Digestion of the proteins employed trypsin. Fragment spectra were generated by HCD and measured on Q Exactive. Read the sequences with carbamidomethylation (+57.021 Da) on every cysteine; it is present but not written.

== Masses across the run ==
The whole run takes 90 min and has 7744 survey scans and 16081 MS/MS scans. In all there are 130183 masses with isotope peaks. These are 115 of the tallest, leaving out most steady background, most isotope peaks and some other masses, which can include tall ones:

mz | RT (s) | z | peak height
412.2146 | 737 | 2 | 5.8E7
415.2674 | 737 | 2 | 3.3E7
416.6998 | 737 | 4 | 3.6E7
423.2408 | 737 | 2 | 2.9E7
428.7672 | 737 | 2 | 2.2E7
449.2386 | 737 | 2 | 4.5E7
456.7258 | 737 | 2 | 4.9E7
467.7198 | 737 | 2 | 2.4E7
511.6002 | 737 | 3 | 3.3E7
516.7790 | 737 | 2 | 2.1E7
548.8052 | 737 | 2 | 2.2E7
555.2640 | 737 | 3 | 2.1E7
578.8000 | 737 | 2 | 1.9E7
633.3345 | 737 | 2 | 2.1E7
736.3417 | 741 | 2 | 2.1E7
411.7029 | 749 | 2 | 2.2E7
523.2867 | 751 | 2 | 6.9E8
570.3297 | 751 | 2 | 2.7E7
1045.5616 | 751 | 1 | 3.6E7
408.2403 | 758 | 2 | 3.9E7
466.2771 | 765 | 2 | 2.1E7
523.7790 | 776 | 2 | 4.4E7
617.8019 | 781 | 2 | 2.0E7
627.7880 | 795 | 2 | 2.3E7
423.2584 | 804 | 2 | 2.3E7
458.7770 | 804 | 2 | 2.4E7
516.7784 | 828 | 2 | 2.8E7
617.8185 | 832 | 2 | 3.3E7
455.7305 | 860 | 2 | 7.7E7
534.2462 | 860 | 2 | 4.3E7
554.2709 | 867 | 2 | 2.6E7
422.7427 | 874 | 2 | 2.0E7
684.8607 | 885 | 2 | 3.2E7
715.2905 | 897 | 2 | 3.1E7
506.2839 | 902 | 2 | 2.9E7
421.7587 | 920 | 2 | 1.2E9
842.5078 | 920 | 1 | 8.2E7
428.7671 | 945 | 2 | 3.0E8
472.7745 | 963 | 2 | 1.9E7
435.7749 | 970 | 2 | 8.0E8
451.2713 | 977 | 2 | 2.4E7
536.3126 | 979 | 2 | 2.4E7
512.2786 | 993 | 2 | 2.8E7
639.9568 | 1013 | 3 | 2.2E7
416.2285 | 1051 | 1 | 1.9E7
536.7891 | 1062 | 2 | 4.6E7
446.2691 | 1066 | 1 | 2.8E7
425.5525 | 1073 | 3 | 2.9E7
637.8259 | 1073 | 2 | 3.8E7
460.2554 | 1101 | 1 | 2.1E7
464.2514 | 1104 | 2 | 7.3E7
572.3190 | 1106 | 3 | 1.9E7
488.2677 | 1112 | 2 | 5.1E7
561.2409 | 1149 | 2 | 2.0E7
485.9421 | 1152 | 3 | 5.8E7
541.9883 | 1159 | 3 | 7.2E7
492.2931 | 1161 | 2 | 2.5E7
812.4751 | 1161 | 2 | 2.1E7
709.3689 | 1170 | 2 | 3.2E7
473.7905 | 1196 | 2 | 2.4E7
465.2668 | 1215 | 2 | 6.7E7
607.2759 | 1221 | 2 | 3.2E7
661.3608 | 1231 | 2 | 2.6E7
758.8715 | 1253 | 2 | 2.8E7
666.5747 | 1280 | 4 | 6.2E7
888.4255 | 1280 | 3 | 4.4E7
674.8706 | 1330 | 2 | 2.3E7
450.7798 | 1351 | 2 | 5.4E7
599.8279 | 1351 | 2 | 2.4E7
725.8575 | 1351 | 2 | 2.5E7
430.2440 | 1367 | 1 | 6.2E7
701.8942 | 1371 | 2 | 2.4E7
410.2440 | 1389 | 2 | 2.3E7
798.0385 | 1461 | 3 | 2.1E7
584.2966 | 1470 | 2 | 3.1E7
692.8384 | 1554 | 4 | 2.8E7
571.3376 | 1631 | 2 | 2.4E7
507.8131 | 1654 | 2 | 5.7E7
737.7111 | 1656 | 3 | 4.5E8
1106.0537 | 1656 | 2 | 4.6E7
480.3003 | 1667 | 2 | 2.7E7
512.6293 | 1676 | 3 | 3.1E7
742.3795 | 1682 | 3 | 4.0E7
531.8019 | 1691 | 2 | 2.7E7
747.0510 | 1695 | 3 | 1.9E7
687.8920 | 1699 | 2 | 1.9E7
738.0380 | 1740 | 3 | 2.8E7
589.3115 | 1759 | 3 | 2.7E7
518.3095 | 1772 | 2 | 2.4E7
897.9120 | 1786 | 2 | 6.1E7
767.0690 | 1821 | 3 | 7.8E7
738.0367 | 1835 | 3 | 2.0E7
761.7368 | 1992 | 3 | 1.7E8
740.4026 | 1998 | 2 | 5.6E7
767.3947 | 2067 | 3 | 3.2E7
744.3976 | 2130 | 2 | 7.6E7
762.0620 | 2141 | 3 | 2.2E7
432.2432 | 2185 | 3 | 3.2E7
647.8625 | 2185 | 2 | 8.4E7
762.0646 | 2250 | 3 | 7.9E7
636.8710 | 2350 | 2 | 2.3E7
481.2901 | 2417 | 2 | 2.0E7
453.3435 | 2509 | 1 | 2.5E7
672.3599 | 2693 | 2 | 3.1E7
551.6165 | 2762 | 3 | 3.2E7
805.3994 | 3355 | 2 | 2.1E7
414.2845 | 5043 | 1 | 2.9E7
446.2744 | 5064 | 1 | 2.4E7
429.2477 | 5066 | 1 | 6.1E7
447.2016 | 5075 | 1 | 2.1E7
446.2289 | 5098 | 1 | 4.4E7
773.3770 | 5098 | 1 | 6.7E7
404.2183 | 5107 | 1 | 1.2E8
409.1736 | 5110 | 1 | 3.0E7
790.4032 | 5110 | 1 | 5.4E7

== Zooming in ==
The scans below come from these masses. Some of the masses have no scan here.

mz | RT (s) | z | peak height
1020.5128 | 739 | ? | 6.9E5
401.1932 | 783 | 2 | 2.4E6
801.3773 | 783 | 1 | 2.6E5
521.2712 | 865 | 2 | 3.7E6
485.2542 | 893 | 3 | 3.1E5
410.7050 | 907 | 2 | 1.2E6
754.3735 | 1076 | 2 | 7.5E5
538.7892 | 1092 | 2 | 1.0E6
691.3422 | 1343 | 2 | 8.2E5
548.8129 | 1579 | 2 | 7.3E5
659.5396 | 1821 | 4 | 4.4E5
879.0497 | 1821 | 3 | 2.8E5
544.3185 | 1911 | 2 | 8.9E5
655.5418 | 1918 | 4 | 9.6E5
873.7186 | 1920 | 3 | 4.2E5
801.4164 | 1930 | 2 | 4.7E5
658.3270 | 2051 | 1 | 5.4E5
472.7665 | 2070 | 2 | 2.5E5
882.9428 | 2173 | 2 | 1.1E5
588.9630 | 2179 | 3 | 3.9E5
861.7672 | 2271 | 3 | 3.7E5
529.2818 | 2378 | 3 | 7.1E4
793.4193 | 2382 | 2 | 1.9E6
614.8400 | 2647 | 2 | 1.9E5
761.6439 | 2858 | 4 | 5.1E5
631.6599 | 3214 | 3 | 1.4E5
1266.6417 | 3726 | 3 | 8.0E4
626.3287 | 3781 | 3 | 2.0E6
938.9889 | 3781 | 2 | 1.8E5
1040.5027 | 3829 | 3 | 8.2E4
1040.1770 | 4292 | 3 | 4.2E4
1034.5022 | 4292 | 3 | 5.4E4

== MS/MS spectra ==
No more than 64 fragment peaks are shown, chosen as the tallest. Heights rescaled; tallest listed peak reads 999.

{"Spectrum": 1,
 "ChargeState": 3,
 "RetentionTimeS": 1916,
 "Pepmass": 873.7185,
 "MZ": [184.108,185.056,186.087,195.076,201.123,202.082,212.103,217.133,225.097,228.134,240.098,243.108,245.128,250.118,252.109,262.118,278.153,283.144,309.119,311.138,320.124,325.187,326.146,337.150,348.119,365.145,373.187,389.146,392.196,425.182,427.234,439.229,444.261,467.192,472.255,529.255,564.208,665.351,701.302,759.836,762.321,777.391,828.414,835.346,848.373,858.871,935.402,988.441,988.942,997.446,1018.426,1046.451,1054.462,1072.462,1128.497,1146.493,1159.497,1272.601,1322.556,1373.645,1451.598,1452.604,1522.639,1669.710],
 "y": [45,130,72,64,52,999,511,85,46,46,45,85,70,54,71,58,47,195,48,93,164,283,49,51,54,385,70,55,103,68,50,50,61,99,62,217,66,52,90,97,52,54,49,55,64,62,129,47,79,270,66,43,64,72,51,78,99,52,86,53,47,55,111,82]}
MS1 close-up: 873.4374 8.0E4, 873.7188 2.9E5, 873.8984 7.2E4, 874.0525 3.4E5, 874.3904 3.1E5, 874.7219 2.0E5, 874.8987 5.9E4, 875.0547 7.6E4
Matched peaks: 278.153 is y2, 392.196 is y3, 529.255 is y4, 701.302 is y6, 848.373 is y7, 935.402 is y8, 1072.462 is y9, 1159.497 is y10, 1322.556 is y11, 1451.598 is y12, 1522.639 is y13, 1669.710 is y14, 997.446 is y17^2, 1054.462 is y18^2, 202.082 is b2, 365.145 is b3, 988.441 is b17^2, 988.942 is y17-NH3^2, 185.056 is b2-NH3, 348.119 is b3-NH3, 337.150 is a3, 184.108 is NP-CO internal, 212.103 is NP internal, 225.097 is SH internal, 228.134 is NL internal, 252.109 is HN internal, 262.118 is FN internal, 283.144 is YF-CO internal, 311.138 is YF internal, 320.124 is FGD internal, 325.187 is PNL internal, 326.146 is NPN internal, 425.182 is NYF internal, 439.229 is NPNL internal, 472.255 is PNLF internal, 1452.604 is y12 M+1
Best match: SNYFNPNLFAEYSHSFGDHNMK (prob. 99%)

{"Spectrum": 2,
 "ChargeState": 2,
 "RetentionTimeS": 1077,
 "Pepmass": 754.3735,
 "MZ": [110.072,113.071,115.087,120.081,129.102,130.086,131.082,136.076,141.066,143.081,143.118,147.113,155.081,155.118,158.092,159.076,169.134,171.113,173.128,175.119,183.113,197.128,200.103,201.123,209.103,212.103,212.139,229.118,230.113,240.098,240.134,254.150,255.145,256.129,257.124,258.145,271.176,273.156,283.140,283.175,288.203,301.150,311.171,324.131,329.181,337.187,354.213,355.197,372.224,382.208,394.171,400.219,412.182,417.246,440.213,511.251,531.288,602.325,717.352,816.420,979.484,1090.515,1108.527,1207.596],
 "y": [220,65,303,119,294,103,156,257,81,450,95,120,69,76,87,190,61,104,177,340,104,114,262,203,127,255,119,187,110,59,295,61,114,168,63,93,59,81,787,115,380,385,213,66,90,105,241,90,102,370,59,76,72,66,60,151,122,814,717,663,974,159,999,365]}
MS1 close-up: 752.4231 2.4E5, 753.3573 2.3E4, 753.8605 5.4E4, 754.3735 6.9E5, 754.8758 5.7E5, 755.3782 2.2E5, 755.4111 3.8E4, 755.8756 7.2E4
Matched peaks: 175.119 is y1, 288.203 is y2, 417.246 is y3, 531.288 is y4, 602.325 is y5, 717.352 is y6, 816.420 is y7, 979.484 is y8, 1108.527 is y9, 1207.596 is y10, 143.081 is b2, 200.103 is b3, 301.150 is b4, 400.219 is b5, 158.092 is y1-NH3, 271.176 is y2-NH3, 1090.515 is y9-H2O, 283.140 is b4-H2O, 382.208 is b5-H2O, 511.251 is b6-H2O, 115.087 is a2, 273.156 is a4, 372.224 is a5, 131.082 is GT-CO internal, 141.066 is GT-H2O internal, 159.076 is GT internal, 173.128 is TV-CO internal, 183.113 is TV-H2O internal, 201.123 is TV internal, 212.103 is AGT-H2O internal, 229.118 is VE internal, 230.113 is AGT internal, 240.134 is GTV-H2O internal, 258.145 is GTV internal, 329.181 is AGTV internal, 136.076 is Y immonium
Best match: AAGTVEYVDANEIR (prob. 99%)

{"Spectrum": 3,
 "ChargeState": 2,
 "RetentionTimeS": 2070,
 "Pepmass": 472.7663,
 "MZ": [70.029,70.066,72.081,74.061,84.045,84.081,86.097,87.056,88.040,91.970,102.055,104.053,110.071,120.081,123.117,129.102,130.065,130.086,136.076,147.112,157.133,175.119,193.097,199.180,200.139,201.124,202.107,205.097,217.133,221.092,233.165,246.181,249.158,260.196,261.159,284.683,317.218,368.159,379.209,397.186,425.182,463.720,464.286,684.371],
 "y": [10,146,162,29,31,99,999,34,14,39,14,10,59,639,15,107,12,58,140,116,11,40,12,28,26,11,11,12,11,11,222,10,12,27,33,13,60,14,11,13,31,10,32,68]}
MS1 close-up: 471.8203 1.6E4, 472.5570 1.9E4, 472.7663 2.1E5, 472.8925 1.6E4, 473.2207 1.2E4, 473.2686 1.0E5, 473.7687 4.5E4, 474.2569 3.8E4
Matched peaks: 147.112 is y1, 260.196 is y2, 317.218 is y3, 464.286 is y4, 684.371 is y6, 261.159 is b2, 129.102 is y1-H2O, 130.086 is y1-NH3, 233.165 is a2, 193.097 is GY-CO internal, 205.097 is FG internal, 221.092 is GY internal, 368.159 is FGY internal, 425.182 is GYFG internal, 84.081 is K-NH3 immonium, 86.097 is L/I immonium, 120.081 is F immonium, 136.076 is Y immonium
Best match: LFGYFGLK (prob. 98%)

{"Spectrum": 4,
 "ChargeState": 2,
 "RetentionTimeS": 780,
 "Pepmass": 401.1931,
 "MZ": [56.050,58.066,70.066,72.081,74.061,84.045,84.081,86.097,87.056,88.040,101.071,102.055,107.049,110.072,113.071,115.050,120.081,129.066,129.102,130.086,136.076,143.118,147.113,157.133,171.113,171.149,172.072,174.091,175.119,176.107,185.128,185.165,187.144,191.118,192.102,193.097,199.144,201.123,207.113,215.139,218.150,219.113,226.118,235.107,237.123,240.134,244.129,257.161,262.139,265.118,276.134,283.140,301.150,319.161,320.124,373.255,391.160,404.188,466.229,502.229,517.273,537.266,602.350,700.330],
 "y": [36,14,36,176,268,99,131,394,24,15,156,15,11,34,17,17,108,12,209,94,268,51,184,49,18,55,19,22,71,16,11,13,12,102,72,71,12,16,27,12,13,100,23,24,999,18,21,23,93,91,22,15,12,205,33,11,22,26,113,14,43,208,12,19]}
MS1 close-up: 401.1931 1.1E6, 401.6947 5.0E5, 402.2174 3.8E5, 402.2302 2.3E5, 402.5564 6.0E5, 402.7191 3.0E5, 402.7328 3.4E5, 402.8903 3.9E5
Matched peaks: 147.113 is y1, 262.139 is y2, 319.161 is y3, 466.229 is y4, 537.266 is y5, 265.118 is b2, 129.102 is y1-H2O, 130.086 is y1-NH3, 244.129 is y2-H2O, 301.150 is y3-H2O, 237.123 is a2, 191.118 is AF-CO internal, 219.113 is AF internal, 276.134 is AFG internal, 320.124 is FGD internal, 391.160 is AFGD internal, 74.061 is T immonium, 84.081 is K-NH3 immonium, 88.040 is D immonium, 120.081 is F immonium, 136.076 is Y immonium
Best match: YTAFGDK (prob. 90%)

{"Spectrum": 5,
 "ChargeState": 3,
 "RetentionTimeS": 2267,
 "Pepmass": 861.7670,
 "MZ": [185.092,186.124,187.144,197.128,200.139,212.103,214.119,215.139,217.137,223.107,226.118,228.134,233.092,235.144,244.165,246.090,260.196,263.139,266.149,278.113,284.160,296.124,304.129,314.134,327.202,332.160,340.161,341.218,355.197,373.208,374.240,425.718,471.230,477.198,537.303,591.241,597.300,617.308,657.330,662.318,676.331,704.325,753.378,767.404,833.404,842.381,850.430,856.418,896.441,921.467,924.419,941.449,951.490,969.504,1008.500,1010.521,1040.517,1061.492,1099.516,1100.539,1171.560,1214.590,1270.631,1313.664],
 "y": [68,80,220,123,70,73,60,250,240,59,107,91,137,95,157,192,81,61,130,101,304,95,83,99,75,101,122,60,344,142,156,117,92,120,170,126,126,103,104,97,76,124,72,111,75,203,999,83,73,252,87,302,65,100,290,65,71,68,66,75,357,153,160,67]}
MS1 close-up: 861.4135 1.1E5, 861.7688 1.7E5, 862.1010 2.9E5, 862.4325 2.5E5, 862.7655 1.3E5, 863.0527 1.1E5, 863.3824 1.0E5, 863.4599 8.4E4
Matched peaks: 260.196 is y2, 374.240 is y3, 537.303 is y4, 753.378 is y6, 850.430 is y7, 425.718 is y7^2, 921.467 is y8, 1008.500 is y9, 1171.560 is y10, 1270.631 is y11, 215.139 is b2, 373.208 is b4, 856.418 is b10, 969.504 is b11, 1100.539 is b12, 1214.590 is b13, 833.404 is y7-NH3, 197.128 is b2-H2O, 284.160 is b3-H2O, 355.197 is b4-H2O, 951.490 is b11-H2O, 187.144 is a2, 185.092 is PS internal, 186.124 is NV-CO internal, 200.139 is NL-CO internal, 214.119 is NV internal, 226.118 is APG internal, 228.134 is NL internal, 235.144 is VY-CO internal, 246.090 is MN internal, 263.139 is VY internal, 278.113 is YN internal, 296.124 is PSE-H2O internal, 314.134 is PSE internal, 340.161 is PGAN internal, 477.198 is PSEY internal, 591.241 is PSEYN internal, 704.325 is PSEYNL internal
Best match: ITSAPGANSGIMNVVYSAPSEYNLK (prob. 99%)

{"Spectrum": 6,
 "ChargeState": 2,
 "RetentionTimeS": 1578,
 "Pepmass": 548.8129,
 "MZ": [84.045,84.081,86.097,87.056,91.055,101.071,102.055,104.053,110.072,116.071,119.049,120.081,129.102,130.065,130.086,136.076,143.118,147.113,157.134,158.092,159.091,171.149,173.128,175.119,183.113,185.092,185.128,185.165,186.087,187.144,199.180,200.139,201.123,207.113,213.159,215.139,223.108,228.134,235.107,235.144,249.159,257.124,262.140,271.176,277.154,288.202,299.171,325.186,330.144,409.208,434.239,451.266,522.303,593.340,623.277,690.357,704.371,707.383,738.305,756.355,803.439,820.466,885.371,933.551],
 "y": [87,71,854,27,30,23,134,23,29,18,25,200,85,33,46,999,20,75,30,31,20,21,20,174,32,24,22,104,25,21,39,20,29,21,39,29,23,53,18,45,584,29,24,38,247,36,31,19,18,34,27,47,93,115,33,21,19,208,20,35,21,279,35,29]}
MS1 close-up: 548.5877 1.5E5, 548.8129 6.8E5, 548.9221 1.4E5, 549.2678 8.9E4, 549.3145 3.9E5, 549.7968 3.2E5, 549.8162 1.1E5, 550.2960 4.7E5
Matched peaks: 175.119 is y1, 288.202 is y2, 451.266 is y3, 522.303 is y4, 593.340 is y5, 707.383 is y6, 820.466 is y7, 933.551 is y8, 277.154 is b2, 158.092 is y1-NH3, 271.176 is y2-NH3, 434.239 is y3-NH3, 690.357 is y6-NH3, 803.439 is y7-NH3, 249.159 is a2, 186.087 is NA internal, 200.139 is LN-CO internal, 207.113 is AY-CO internal, 228.134 is LN internal, 235.107 is AY internal, 257.124 is NAA internal, 299.171 is LNA internal, 86.097 is L/I immonium, 87.056 is N immonium, 136.076 is Y immonium
Best match: YLLNAAYLR (prob. 99%)

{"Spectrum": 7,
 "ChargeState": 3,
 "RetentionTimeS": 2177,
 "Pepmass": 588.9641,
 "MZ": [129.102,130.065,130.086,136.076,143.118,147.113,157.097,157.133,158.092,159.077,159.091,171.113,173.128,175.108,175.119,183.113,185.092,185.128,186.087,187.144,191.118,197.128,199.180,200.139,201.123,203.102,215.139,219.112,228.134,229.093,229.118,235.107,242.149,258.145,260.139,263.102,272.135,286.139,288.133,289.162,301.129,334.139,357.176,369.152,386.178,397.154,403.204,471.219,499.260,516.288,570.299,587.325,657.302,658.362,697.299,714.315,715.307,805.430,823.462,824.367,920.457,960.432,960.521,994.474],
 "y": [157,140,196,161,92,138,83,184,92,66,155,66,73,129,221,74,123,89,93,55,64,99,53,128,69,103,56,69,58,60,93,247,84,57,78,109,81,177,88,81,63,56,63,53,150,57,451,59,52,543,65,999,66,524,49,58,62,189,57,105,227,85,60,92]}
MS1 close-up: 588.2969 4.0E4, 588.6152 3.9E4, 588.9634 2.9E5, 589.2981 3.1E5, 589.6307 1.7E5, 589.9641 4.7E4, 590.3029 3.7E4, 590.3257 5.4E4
Matched peaks: 175.119 is y1, 289.162 is y2, 403.204 is y3, 516.288 is y4, 587.325 is y5, 658.362 is y6, 805.430 is y7, 920.457 is y8, 203.102 is b2, 960.432 is b9, 158.092 is y1-NH3, 272.135 is y2-NH3, 386.178 is y3-NH3, 499.260 is y4-NH3, 570.299 is y5-NH3, 185.092 is b2-H2O, 286.139 is b3-H2O, 657.302 is b6-H2O, 714.315 is b7-H2O, 715.307 is b7-NH3, 175.108 is a2, 143.118 is GI-CO internal, 157.133 is AL-CO internal, 171.113 is GI internal, 185.128 is AL internal, 186.087 is NA internal, 191.118 is FA-CO internal, 200.139 is LN-CO internal, 201.123 is ID-CO internal, 219.112 is FA internal, 228.134 is LN internal, 229.093 is NN internal, 229.118 is ID internal, 235.107 is DF-CO internal, 242.149 is AGI internal, 260.139 is TW-CO internal, 263.102 is DF internal, 288.133 is TW internal, 301.129 is WN internal, 334.139 is DFA internal, 357.176 is AGID internal, 159.091 is W immonium
Best match: TTTWNAGIDFAALNNR (prob. 99%)

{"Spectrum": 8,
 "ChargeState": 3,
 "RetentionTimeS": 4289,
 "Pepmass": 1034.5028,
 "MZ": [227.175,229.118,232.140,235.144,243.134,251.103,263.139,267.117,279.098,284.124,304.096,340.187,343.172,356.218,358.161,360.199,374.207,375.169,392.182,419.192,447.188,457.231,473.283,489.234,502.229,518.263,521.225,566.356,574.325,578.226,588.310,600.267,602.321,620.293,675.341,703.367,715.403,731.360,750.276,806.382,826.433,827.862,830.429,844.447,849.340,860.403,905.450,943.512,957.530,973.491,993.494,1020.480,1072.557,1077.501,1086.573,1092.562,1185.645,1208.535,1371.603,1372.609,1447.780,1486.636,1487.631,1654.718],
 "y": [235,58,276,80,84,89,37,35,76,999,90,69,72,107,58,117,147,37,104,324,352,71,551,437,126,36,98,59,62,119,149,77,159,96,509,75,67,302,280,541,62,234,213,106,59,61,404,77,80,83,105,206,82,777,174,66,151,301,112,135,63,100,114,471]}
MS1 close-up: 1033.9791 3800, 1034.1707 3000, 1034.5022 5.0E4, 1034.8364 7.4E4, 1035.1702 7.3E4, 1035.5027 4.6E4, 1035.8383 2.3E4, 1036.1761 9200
Matched peaks: 232.140 is y2, 360.199 is y3, 473.283 is y4, 588.310 is y5, 675.341 is y6, 806.382 is y7, 905.450 is y8, 1020.480 is y9, 1077.501 is y10, 1208.535 is y11, 1371.603 is y12, 1486.636 is y13, 1654.718 is y15, 827.862 is y15^2, 227.175 is b2, 356.218 is b3, 566.356 is b5, 844.447 is b7, 957.530 is b8, 1086.573 is b9, 1185.645 is b10, 1447.780 is b12, 343.172 is y3-NH3, 502.229 is y9-NH3^2, 826.433 is b7-H2O, 229.118 is DL internal, 235.144 is VY-CO internal, 243.134 is LE internal, 251.103 is YD-CO internal, 263.139 is VY internal, 279.098 is YD internal, 284.124 is PAD internal, 304.096 is MGD internal, 340.187 is LEP internal, 358.161 is DLE internal, 374.207 is PIY internal, 392.182 is IYD internal, 447.188 is PADY internal, 457.231 is DLEV internal, 489.234 is PIYD internal, 521.225 is YDLE internal, 578.226 is PADYM internal, 602.321 is PIYDL internal, 731.360 is PIYDLE internal, 1372.609 is y12 M+1, 1487.631 is y13 M+1
Best match: ILEPIYDLEVYVPADYMGDVMSDLQGR (prob. 70%) or ILEPIYDLEVYVPADFM[Oxidation]GDVMSDLQGR (prob. 25%)
The fragments do not clearly separate these candidates.

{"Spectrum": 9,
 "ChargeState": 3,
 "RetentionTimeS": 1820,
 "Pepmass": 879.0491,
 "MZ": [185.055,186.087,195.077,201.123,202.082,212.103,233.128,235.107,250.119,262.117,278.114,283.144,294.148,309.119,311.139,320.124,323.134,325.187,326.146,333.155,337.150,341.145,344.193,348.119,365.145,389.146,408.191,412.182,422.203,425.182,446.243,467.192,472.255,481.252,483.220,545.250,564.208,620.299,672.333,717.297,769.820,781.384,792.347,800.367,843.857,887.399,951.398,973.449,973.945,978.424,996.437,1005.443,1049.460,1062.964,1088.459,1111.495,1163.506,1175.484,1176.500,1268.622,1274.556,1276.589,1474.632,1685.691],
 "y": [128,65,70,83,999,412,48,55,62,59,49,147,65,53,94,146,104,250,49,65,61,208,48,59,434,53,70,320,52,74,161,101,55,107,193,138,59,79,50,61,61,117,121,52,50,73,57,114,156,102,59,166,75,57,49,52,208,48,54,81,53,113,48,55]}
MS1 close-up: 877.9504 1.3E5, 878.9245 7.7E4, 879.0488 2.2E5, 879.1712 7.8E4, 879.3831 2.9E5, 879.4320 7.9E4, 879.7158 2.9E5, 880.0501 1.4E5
Relative to scan 1, the neutral mass is about 15.99 Da heavier. Recurring here: that scan's b2 and b3. Shifted by that mass: scan 1's y2 to 294.148, y3 to 408.191, y4 to 545.250, y6 to 717.297, y8 to 951.398.
Matched peaks: 294.148 is y2, 408.191 is y3, 545.250 is y4, 717.297 is y6, 951.398 is y8, 1088.459 is y9, 1175.484 is y10, 769.820 is y13^2, 1685.691 is y14, 1005.443 is y17^2, 1274.556 is y21^2, 202.082 is b2, 365.145 is b3, 344.193 is y3-CH4SO, 481.252 is y4-CH4SO, 800.367 is y7-CH4SO, 887.399 is y8-CH4SO, 467.192 is y8-H2O^2, 1111.495 is y10-CH4SO, 1474.632 is y13-CH4SO, 973.449 is y17-CH4SO^2, 996.437 is y17-H2O^2, 185.055 is b2-NH3, 348.119 is b3-NH3, 337.150 is a3, 320.124 is FGD internal, 325.187 is PNL internal, 326.146 is NPN internal, 425.182 is NYF internal, 446.243 is NLFA internal, 472.255 is PNLF internal, 672.333 is PNLFAE internal, 973.945 is y17-CH4SO^2 M+1
Best match: SNYFNPNLFAEYSHSFGDHNM[Oxidation]K (prob. 99%)

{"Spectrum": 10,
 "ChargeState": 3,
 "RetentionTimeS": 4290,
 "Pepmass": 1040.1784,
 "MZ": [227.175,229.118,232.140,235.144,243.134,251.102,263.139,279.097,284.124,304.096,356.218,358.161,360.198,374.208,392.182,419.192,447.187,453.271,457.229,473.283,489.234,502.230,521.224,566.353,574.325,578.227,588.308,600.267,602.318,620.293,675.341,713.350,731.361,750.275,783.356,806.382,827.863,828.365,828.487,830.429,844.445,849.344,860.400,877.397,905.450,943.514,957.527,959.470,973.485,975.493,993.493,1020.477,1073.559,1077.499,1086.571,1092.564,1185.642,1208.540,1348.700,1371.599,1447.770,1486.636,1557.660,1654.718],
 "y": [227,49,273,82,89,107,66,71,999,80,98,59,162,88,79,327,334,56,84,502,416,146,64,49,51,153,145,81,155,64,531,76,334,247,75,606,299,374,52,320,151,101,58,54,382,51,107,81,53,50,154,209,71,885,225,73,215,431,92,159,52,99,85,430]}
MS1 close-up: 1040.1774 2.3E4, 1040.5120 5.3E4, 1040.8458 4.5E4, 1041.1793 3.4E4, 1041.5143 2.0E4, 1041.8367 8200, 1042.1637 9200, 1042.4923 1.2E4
Matched peaks: 232.140 is y2, 360.198 is y3, 473.283 is y4, 588.308 is y5, 675.341 is y6, 806.382 is y7, 905.450 is y8, 1020.477 is y9, 1077.499 is y10, 1208.540 is y11, 1371.599 is y12, 1486.636 is y13, 1557.660 is y14, 227.175 is b2, 356.218 is b3, 453.271 is b4, 566.353 is b5, 844.445 is b7, 957.527 is b8, 1086.571 is b9, 1185.642 is b10, 1348.700 is b11, 1447.770 is b12, 502.230 is y9-NH3^2, 229.118 is DL internal, 235.144 is VY-CO internal, 243.134 is LE internal, 251.102 is YD-CO internal, 263.139 is VY internal, 279.097 is YD internal, 304.096 is MGD internal, 358.161 is DLE internal, 374.208 is PIY internal, 392.182 is IYD internal, 447.187 is MSDL internal, 457.229 is DLEV internal, 489.234 is PIYD internal, 521.224 is YDLE internal, 602.318 is PIYDL internal, 731.361 is PIYDLE internal
Best match: ILEPIYDLEVYVP[Oxidation]ADYMGDVMSDLQGR as its M+1 isotope (prob. 90%)

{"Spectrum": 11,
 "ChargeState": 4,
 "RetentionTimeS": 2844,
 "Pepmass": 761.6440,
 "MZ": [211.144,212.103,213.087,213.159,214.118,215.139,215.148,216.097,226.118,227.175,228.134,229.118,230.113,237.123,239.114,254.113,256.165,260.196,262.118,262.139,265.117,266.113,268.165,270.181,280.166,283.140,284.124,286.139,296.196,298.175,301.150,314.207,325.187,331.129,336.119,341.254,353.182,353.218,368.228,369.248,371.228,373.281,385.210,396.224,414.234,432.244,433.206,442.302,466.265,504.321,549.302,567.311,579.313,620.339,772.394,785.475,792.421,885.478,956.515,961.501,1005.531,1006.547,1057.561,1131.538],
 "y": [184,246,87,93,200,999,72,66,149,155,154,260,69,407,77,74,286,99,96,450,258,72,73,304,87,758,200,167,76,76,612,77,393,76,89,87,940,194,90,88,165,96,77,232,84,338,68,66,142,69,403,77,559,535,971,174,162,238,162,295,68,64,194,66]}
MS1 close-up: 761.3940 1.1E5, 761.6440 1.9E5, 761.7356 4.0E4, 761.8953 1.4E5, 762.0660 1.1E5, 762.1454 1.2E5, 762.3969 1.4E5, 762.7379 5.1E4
Matched peaks: 262.139 is y2, 432.244 is y4, 579.313 is y5, 792.421 is y7, 1005.531 is y9, 301.150 is b3, 414.234 is b4, 283.140 is b3-H2O, 284.124 is b3-NH3, 396.224 is b4-H2O, 256.165 is VGV internal, 270.181 is LVG internal, 286.139 is LDG internal, 296.196 is TLV-H2O internal, 314.207 is TLV internal, 336.119 is DGY internal, 369.248 is LVGV internal, 371.228 is TLVG internal, 385.210 is GVLD internal, 433.206 is FGID internal
Best match: AQTLVGVLDGYFNQGSHHLNVNVFGIDK as its M+1 isotope (prob. 80%) or AQTLVGVLDGYFN[Deamidated]QGSHHLNVNVFGIDK (prob. 5%) or another sequence or form (prob. 15%)
A deamidated peptide is hard to tell from a heavier isotope of the unmodified one.

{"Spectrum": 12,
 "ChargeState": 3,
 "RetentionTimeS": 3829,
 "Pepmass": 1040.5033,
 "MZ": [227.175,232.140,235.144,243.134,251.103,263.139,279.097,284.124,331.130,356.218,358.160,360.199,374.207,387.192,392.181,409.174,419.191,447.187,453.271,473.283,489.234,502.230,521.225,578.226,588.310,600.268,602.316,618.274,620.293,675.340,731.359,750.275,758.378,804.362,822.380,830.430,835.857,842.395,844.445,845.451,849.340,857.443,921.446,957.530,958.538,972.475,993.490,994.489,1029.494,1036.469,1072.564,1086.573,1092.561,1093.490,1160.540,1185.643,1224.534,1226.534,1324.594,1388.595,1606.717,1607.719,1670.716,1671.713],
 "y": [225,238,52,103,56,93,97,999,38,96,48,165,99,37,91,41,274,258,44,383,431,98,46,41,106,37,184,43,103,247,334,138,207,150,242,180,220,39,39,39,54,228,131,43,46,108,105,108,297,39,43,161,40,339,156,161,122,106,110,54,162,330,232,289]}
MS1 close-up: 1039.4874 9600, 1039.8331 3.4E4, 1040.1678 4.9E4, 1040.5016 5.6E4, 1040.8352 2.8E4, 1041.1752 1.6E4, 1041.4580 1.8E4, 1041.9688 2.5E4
Matched peaks: 232.140 is y2, 360.199 is y3, 473.283 is y4, 588.310 is y5, 675.340 is y6, 822.380 is y7, 921.446 is y8, 1036.469 is y9, 1093.490 is y10, 1224.534 is y11, 1670.716 is y15, 835.857 is y15^2, 227.175 is b2, 356.218 is b3, 453.271 is b4, 844.445 is b7, 957.530 is b8, 1086.573 is b9, 1185.643 is b10, 758.378 is y7-CH4SO, 804.362 is y7-H2O, 857.443 is y8-CH4SO, 972.475 is y9-CH4SO, 1029.494 is y10-CH4SO, 1160.540 is y11-CH4SO, 1606.717 is y15-CH4SO, 1324.594 is y23-NH3^2, 284.124 is PAD internal, 358.160 is DLE internal, 374.207 is PIY internal, 392.181 is IYD internal, 447.187 is PADY internal, 489.234 is PIYD internal, 521.225 is YDLE internal, 578.226 is PADYM internal, 602.316 is PIYDL internal, 731.359 is PIYDLE internal, 845.451 is b7 M+1, 958.538 is b8 M+1, 1607.719 is y15-CH4SO M+1, 1671.713 is y15 M+1
Best match: ILEPIYDLEVYVPADYMGDVM[Oxidation]SDLQGR as its M+2 isotope (prob. 99%)

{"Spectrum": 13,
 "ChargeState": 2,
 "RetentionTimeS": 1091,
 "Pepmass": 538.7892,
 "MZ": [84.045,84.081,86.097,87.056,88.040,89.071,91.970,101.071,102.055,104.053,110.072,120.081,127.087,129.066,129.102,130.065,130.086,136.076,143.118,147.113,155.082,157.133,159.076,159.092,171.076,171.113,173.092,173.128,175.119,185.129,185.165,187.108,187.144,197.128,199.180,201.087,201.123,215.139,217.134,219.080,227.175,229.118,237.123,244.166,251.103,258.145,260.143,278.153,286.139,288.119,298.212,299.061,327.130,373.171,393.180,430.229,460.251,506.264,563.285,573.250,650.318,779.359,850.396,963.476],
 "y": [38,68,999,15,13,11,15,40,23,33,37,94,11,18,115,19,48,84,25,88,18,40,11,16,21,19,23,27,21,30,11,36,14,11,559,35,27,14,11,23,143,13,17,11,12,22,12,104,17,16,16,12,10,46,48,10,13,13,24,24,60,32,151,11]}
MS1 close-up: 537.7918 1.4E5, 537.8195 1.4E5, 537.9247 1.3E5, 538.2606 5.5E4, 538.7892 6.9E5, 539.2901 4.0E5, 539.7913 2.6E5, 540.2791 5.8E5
Matched peaks: 147.113 is y1, 278.153 is y2, 393.180 is y3, 506.264 is y4, 563.285 is y5, 650.318 is y6, 779.359 is y7, 850.396 is y8, 963.476 is y9, 227.175 is b2, 298.212 is b3, 129.102 is y1-H2O, 130.086 is y1-NH3, 260.143 is y2-H2O, 199.180 is a2, 143.118 is GL-CO internal, 157.133 is IA-CO internal, 171.113 is GL internal, 173.092 is AE-CO internal, 185.129 is IA internal, 201.087 is AE internal, 201.123 is LD-CO internal, 229.118 is LD internal, 258.145 is SGL internal, 286.139 is GLD internal, 288.119 is AES internal, 373.171 is SGLD internal, 84.045 is E-H2O immonium, 84.081 is K-NH3 immonium, 86.097 is L/I immonium, 88.040 is D immonium, 102.055 is E immonium, 104.053 is M immonium
Best match: LIAESGLDMK (prob. 99%)

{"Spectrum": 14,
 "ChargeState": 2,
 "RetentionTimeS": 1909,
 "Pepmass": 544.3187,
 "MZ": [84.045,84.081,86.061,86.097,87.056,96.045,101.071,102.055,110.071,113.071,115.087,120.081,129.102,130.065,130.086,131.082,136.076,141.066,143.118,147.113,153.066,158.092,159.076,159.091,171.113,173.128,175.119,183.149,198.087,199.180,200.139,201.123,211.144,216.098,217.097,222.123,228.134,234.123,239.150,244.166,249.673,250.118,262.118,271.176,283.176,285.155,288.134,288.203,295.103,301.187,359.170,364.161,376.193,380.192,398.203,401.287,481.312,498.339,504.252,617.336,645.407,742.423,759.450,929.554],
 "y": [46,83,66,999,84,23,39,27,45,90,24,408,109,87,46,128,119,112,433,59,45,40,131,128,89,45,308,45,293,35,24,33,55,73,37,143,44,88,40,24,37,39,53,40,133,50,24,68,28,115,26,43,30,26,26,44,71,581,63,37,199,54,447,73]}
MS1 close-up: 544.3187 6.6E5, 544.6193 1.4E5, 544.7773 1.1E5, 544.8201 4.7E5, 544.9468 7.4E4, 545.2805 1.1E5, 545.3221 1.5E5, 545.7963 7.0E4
Matched peaks: 175.119 is y1, 288.203 is y2, 401.287 is y3, 498.339 is y4, 645.407 is y5, 759.450 is y6, 929.554 is y8, 159.076 is b2, 216.098 is b3, 158.092 is y1-NH3, 271.176 is y2-NH3, 481.312 is y4-NH3, 742.423 is y6-NH3, 141.066 is b2-H2O, 198.087 is b3-H2O, 131.082 is a2, 143.118 is GI-CO internal, 171.113 is GI internal, 183.149 is PI-CO internal, 200.139 is IN-CO internal, 211.144 is PI internal, 228.134 is IN internal, 234.123 is NF-CO internal, 262.118 is NF internal, 285.155 is GIN internal, 359.170 is NFP internal, 86.097 is L/I immonium, 87.056 is N immonium, 120.081 is F immonium
Best match: GTGINFPILR (prob. 99%)

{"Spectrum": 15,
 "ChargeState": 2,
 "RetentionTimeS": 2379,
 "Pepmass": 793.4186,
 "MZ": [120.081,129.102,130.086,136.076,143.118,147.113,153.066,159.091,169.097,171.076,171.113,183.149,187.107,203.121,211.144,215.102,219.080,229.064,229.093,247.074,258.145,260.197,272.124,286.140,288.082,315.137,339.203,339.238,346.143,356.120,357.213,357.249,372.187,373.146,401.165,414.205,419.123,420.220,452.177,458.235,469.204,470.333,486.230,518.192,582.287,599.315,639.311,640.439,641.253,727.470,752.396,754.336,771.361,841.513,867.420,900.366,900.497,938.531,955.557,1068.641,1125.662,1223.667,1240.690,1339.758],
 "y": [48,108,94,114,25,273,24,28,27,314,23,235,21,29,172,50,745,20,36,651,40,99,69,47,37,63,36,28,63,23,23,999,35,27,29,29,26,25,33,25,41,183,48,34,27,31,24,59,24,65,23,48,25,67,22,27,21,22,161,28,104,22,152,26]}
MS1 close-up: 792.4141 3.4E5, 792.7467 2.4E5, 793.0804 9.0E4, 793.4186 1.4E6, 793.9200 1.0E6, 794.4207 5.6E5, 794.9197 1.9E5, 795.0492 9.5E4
Matched peaks: 147.113 is y1, 260.197 is y2, 357.249 is y3, 470.333 is y4, 640.439 is y6, 727.470 is y7, 841.513 is y8, 955.557 is y9, 1068.641 is y10, 1125.662 is y11, 1240.690 is y12, 1339.758 is y13, 247.074 is b2, 346.143 is b3, 518.192 is b5, 129.102 is y1-H2O, 130.086 is y1-NH3, 339.238 is y3-H2O, 938.531 is y9-NH3, 1223.667 is y12-NH3, 229.064 is b2-H2O, 219.080 is a2, 143.118 is GL-CO internal, 171.113 is GL internal, 183.149 is IP-CO internal, 187.107 is VD-CO internal, 211.144 is IP internal, 215.102 is VD internal, 229.093 is NN internal, 258.145 is SGI internal, 272.124 is VDG internal, 286.140 is DGL internal, 372.187 is NSGI internal, 373.146 is NNSG internal
Best match: DMVDGLNNSGIIPIK (prob. 99%)

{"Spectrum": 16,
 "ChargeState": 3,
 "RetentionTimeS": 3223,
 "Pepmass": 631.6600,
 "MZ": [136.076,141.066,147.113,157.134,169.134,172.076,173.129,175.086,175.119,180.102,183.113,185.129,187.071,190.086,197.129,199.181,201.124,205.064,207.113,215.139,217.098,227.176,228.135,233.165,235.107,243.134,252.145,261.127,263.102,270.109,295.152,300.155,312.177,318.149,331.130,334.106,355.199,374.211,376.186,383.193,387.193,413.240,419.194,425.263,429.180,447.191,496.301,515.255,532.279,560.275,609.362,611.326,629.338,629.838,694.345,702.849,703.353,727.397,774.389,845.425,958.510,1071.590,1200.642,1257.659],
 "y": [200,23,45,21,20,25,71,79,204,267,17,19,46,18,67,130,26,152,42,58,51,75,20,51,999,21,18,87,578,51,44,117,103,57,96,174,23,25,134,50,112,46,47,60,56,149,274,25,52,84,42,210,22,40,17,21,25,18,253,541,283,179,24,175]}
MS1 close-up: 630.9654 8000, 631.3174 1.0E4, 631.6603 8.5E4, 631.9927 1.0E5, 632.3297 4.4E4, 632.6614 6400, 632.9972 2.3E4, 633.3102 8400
Matched peaks: 175.119 is y1, 312.177 is y2, 425.263 is y3, 496.301 is y4, 611.326 is y5, 774.389 is y6, 845.425 is y7, 958.510 is y8, 1071.590 is y9, 1200.642 is y10, 1257.659 is y11, 629.338 is y11^2, 702.849 is y12^2, 263.102 is b2, 376.186 is b3, 295.152 is y2-NH3, 235.107 is a2, 157.134 is IA-CO internal, 185.129 is IA internal, 187.071 is GE internal, 199.181 is IL-CO internal, 205.064 is M[Oxidation]G internal, 215.139 is EL-CO internal, 227.176 is IL internal, 243.134 is EL internal, 261.127 is LM[Oxidation] internal, 300.155 is GEL internal, 318.149 is LM[Oxidation]G internal, 334.106 is M[Oxidation]GE internal, 374.211 is ILM[Oxidation] internal, 413.240 is GELI internal, 447.191 is LM[Oxidation]GE internal, 136.076 is Y immonium, 703.353 is y12^2 M+1
Best match: DFILM[Oxidation]GELIAYDALHR (prob. 99%)

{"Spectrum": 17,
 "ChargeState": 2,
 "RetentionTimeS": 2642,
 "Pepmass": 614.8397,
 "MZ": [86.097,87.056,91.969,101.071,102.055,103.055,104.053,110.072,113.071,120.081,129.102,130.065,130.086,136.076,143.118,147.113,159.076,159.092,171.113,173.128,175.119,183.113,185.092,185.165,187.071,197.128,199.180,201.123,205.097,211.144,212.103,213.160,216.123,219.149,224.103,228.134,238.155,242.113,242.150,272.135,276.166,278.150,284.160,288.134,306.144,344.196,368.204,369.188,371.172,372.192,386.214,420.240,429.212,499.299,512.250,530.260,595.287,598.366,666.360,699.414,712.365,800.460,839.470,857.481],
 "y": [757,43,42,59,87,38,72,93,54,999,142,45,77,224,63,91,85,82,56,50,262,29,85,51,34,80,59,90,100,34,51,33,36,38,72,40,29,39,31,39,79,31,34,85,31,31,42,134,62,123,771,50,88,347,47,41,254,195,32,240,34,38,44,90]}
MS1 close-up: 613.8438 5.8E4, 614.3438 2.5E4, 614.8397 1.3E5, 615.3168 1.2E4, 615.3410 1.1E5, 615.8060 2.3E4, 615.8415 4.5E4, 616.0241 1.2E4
Matched peaks: 175.119 is y1, 386.214 is y3, 499.299 is y4, 598.366 is y5, 699.414 is y6, 800.460 is y7, 857.481 is y8, 372.192 is b3, 429.212 is b4, 530.260 is b5, 272.135 is y2-NH3, 368.204 is y3-H2O, 369.188 is y3-NH3, 839.470 is y8-H2O, 420.240 is y8-H2O^2, 512.250 is b5-H2O, 712.365 is b7-H2O, 197.128 is a2, 344.196 is a3, 159.076 is GT internal, 173.128 is TV-CO internal, 183.113 is TV-H2O internal, 185.165 is VI-CO internal, 201.123 is TV internal, 205.097 is FG internal, 211.144 is IP internal, 212.103 is PN internal, 213.160 is VI internal, 288.134 is FGT-H2O internal, 306.144 is FGT internal, 86.097 is L/I immonium, 87.056 is N immonium, 101.071 is Q immonium, 120.081 is F immonium
Best match: [Gln->pyro-Glu]-QIFGTTVIPNR (prob. 99%)

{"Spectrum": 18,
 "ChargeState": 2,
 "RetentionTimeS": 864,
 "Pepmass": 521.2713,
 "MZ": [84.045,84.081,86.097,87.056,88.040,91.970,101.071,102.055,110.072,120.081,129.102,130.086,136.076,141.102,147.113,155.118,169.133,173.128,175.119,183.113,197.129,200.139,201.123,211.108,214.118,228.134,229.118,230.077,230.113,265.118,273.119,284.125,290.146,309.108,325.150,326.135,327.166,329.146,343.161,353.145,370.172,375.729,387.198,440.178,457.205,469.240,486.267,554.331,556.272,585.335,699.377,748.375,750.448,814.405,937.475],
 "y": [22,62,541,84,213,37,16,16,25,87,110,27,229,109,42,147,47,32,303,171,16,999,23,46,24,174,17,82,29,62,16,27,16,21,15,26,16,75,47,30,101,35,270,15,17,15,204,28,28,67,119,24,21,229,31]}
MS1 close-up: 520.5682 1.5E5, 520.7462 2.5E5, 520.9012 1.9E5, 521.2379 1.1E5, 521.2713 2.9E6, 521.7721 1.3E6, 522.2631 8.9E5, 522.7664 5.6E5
Matched peaks: 175.119 is y1, 290.146 is y2, 387.198 is y3, 486.267 is y4, 585.335 is y5, 699.377 is y6, 814.405 is y7, 228.134 is b2, 343.161 is b3, 457.205 is b4, 556.272 is b5, 273.119 is y2-NH3, 370.172 is y3-NH3, 469.240 is y4-NH3, 211.108 is b2-NH3, 325.150 is b3-H2O, 326.135 is b3-NH3, 440.178 is b4-NH3, 87.056 is a1, 200.139 is a2, 169.133 is VP-CO internal, 197.129 is VP internal, 201.123 is ID-CO internal, 214.118 is NV internal, 229.118 is ID internal, 230.077 is DN internal, 329.146 is DNV internal, 86.097 is L/I immonium, 88.040 is D immonium
Best match: NIDNVVPDR (prob. 99%)

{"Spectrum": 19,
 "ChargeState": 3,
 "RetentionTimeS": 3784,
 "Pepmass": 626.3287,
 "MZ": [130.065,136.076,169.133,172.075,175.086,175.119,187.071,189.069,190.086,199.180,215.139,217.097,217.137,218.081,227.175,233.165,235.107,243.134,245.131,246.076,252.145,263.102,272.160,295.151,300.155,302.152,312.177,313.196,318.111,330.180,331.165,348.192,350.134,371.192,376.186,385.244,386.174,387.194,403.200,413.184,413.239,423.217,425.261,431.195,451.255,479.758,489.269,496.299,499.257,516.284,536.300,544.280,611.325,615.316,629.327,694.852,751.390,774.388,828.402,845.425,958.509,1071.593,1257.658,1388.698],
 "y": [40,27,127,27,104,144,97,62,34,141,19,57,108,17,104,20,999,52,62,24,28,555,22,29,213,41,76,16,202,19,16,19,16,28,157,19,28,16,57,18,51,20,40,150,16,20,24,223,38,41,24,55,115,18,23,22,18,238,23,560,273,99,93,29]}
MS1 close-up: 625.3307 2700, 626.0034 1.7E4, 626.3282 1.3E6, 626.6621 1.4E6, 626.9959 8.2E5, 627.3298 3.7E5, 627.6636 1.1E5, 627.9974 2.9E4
Compared with scan 16, the neutral mass is about 15.99 Da lighter. The peaks in common include scan 16's y4, y5, y6, y7, y8, y9, y11 and y11^2. Shifted by that mass, divided by the ion's charge: that scan's y12^2 to 694.852.
Matched peaks: 175.119 is y1, 312.177 is y2, 425.261 is y3, 496.299 is y4, 611.325 is y5, 774.388 is y6, 845.425 is y7, 423.217 is y7^2, 958.509 is y8, 479.758 is y8^2, 1071.593 is y9, 536.300 is y9^2, 1257.658 is y11, 629.327 is y11^2, 1388.698 is y12, 694.852 is y12^2, 751.390 is y13^2, 263.102 is b2, 376.186 is b3, 489.269 is b4, 295.151 is y2-NH3, 828.402 is y7-NH3, 235.107 is a2, 348.192 is a3, 187.071 is GE internal, 189.069 is MG internal, 199.180 is IL-CO internal, 215.139 is EL-CO internal, 217.137 is LM-CO internal, 227.175 is IL internal, 243.134 is EL internal, 245.131 is LM internal, 300.155 is GEL internal, 302.152 is LMG internal, 318.111 is MGE internal, 350.134 is AYD internal, 413.239 is GELI internal, 431.195 is LMGE internal, 136.076 is Y immonium
Best match: DFILMGELIAYDALHR (prob. 99%)

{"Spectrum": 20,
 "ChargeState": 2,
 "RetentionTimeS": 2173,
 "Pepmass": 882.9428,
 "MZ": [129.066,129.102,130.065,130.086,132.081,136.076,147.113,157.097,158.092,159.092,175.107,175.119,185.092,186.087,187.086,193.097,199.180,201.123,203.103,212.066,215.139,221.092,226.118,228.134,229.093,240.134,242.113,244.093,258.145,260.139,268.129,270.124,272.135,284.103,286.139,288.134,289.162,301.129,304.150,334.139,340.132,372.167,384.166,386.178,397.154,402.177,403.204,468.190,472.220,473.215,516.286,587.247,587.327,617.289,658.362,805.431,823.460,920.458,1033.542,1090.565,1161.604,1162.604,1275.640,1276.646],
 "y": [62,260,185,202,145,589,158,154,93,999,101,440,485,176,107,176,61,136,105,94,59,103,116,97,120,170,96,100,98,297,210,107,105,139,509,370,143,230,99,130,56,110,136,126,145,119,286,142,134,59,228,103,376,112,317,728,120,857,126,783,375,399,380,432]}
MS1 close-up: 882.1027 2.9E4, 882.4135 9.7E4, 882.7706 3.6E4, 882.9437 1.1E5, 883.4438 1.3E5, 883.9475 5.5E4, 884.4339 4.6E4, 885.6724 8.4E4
Same neutral mass as scan 7, at another charge and at about the same time. Recurring here: scan 7's y1, y2, y3, y4, y5, y6, y7 and y8.
Matched peaks: 175.119 is y1, 289.162 is y2, 403.204 is y3, 516.286 is y4, 587.327 is y5, 658.362 is y6, 805.431 is y7, 920.458 is y8, 1033.542 is y9, 1090.565 is y10, 1161.604 is y11, 1275.640 is y12, 203.103 is b2, 304.150 is b3, 158.092 is y1-NH3, 272.135 is y2-NH3, 386.178 is y3-NH3, 185.092 is b2-H2O, 286.139 is b3-H2O, 472.220 is b4-H2O, 587.247 is b5-NH3, 175.107 is a2, 129.066 is AG internal, 186.087 is NA internal, 228.134 is LN internal, 229.093 is NN internal, 260.139 is TW-CO internal, 270.124 is TW-H2O internal, 288.134 is TW internal, 301.129 is WN internal, 334.139 is DFA internal, 372.167 is WNA internal, 384.166 is TWN-H2O internal, 402.177 is TWN internal, 473.215 is TWNA internal, 159.092 is W immonium, 1162.604 is y11 M+1, 1276.646 is y12 M+1
Best match: TTTWNAGIDFAALNNR (prob. 99%)

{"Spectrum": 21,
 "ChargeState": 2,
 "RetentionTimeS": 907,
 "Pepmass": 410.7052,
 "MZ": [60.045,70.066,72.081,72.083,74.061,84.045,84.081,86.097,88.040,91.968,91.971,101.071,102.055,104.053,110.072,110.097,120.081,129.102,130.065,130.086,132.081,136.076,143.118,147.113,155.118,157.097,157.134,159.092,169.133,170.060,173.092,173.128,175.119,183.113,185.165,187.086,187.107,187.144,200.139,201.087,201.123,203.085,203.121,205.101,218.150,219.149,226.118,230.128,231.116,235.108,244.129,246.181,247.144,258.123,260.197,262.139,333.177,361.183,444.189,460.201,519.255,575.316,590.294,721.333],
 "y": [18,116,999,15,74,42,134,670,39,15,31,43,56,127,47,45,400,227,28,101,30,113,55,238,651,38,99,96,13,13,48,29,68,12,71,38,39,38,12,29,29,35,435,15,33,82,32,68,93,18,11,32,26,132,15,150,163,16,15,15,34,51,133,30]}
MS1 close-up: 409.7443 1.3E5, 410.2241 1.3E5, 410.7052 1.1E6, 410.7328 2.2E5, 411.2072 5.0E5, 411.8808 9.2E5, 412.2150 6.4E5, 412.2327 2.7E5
Matched peaks: 147.113 is y1, 262.139 is y2, 333.177 is y3, 519.255 is y4, 590.294 is y5, 721.333 is y6, 231.116 is b2, 129.102 is y1-H2O, 130.086 is y1-NH3, 244.129 is y2-H2O, 203.121 is a2, 444.189 is AWAD internal, 460.201 is MAWA internal, 72.081 is V immonium, 84.081 is K-NH3 immonium, 88.040 is D immonium, 104.053 is M immonium, 159.092 is W immonium
Best match: VMAWADK (prob. 99%)

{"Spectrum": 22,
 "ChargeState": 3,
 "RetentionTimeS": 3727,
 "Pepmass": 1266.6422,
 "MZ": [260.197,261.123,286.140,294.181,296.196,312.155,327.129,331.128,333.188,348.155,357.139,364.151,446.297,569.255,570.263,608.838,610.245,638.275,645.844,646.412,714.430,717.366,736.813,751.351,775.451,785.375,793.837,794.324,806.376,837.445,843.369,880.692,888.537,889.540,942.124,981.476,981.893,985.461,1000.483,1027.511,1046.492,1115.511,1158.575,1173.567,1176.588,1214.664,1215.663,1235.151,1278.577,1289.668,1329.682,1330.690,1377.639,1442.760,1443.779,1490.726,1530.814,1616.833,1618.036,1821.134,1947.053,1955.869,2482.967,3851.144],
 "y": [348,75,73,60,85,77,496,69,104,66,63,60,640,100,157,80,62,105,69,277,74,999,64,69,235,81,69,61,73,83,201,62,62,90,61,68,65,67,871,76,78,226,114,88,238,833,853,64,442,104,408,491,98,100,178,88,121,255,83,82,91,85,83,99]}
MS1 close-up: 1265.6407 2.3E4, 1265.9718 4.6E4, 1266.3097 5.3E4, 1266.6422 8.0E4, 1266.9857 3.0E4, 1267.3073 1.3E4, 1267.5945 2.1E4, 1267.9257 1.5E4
Matched peaks: 260.197 is y2, 446.297 is y4, 646.412 is y6, 775.451 is y7, 888.537 is y8, 1214.664 is y11, 1329.682 is y12, 1442.760 is y13, 1616.833 is y15, 1176.588 is b12, 1289.668 is b13, 785.375 is b9-H2O, 1158.575 is b12-H2O, 286.140 is IDG internal, 327.129 is DPN internal, 348.155 is SPY internal, 569.255 is PNDIE internal, 570.263 is PNDIE internal M+1, 889.540 is y8 M+1, 1215.663 is y11 M+1, 1330.690 is y12 M+1
Best match: GVGTLNSSSPYILIDGVESGTMSSLDPNDIESISVLK as its M+3 isotope (prob. 90%)

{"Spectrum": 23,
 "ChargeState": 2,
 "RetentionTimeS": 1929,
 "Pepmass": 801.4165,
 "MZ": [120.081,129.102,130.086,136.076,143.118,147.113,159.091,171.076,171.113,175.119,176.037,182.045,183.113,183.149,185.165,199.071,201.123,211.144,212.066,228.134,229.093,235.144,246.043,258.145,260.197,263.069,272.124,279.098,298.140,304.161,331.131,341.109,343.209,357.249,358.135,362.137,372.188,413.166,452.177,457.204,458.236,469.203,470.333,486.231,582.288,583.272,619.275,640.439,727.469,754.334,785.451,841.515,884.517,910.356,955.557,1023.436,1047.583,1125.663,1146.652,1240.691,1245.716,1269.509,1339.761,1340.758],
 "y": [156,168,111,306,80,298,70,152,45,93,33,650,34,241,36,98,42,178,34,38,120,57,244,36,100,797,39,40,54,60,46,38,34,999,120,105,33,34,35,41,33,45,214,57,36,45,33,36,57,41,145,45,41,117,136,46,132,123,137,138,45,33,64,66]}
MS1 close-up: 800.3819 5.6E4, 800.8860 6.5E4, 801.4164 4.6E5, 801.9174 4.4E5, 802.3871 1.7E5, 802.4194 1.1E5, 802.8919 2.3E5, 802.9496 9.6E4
Against scan 15, the neutral mass is about 16.00 Da heavier. The peaks in common include scan 15's y4, y6, y7, y8, y9, y11, y12 and y13. Shifted by that mass: scan 15's b2 to 263.069, b3 to 362.137.
Matched peaks: 147.113 is y1, 260.197 is y2, 357.249 is y3, 470.333 is y4, 640.439 is y6, 727.469 is y7, 841.515 is y8, 955.557 is y9, 1125.663 is y11, 1240.691 is y12, 1339.761 is y13, 263.069 is b2, 362.137 is b3, 129.102 is y1-H2O, 130.086 is y1-NH3, 199.071 is b2-CH4SO, 298.140 is b3-CH4SO, 413.166 is b4-CH4SO, 583.272 is b6-CH4SO, 143.118 is GL-CO internal, 171.113 is GL internal, 183.149 is IP-CO internal, 211.144 is IP internal, 228.134 is LN internal, 229.093 is NN internal, 258.145 is SGI internal, 272.124 is VDG internal, 372.188 is NSGI internal, 1340.758 is y13 M+1
Best match: DM[Oxidation]VDGLNNSGIIPIK (prob. 99%)

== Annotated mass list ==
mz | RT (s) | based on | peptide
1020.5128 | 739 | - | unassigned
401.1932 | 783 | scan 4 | YTAFGDK
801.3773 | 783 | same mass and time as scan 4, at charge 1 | YTAFGDK
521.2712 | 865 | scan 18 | NIDNVVPDR
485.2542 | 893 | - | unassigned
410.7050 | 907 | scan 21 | VMAWADK
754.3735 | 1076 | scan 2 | AAGTVEYVDANEIR
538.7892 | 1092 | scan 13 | LIAESGLDMK
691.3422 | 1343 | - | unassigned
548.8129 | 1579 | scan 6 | YLLNAAYLR
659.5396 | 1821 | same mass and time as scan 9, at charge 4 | SNYFNPNLFAEYSHSFGDHNM[Oxidation]K
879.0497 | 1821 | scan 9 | SNYFNPNLFAEYSHSFGDHNM[Oxidation]K
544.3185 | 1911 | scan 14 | GTGINFPILR
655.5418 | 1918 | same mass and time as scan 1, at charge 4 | SNYFNPNLFAEYSHSFGDHNMK
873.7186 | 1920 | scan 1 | SNYFNPNLFAEYSHSFGDHNMK
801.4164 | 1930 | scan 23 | DM[Oxidation]VDGLNNSGIIPIK
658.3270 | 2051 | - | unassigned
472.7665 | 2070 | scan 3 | LFGYFGLK
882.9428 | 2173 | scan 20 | TTTWNAGIDFAALNNR
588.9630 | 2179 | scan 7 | TTTWNAGIDFAALNNR
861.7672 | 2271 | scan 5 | ITSAPGANSGIMNVVYSAPSEYNLK
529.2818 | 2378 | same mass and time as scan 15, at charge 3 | DMVDGLNNSGIIPIK
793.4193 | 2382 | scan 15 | DMVDGLNNSGIIPIK
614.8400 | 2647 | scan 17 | [Gln->pyro-Glu]-QIFGTTVIPNR
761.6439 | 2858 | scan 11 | AQTLVGVLDGYFNQGSHHLNVNVFGIDK as its M+1 isotope (uncertain)
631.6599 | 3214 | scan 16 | DFILM[Oxidation]GELIAYDALHR
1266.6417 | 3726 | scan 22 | GVGTLNSSSPYILIDGVESGTMSSLDPNDIESISVLK as its M+3 isotope
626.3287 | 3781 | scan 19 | DFILMGELIAYDALHR
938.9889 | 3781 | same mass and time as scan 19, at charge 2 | DFILMGELIAYDALHR
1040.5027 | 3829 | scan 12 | ILEPIYDLEVYVPADYMGDVM[Oxidation]SDLQGR as its M+2 isotope
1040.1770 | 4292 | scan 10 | ILEPIYDLEVYVP[Oxidation]ADYMGDVMSDLQGR as its M+1 isotope
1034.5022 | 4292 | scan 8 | ILEPIYDLEVYVPADYMGDVMSDLQGR (uncertain)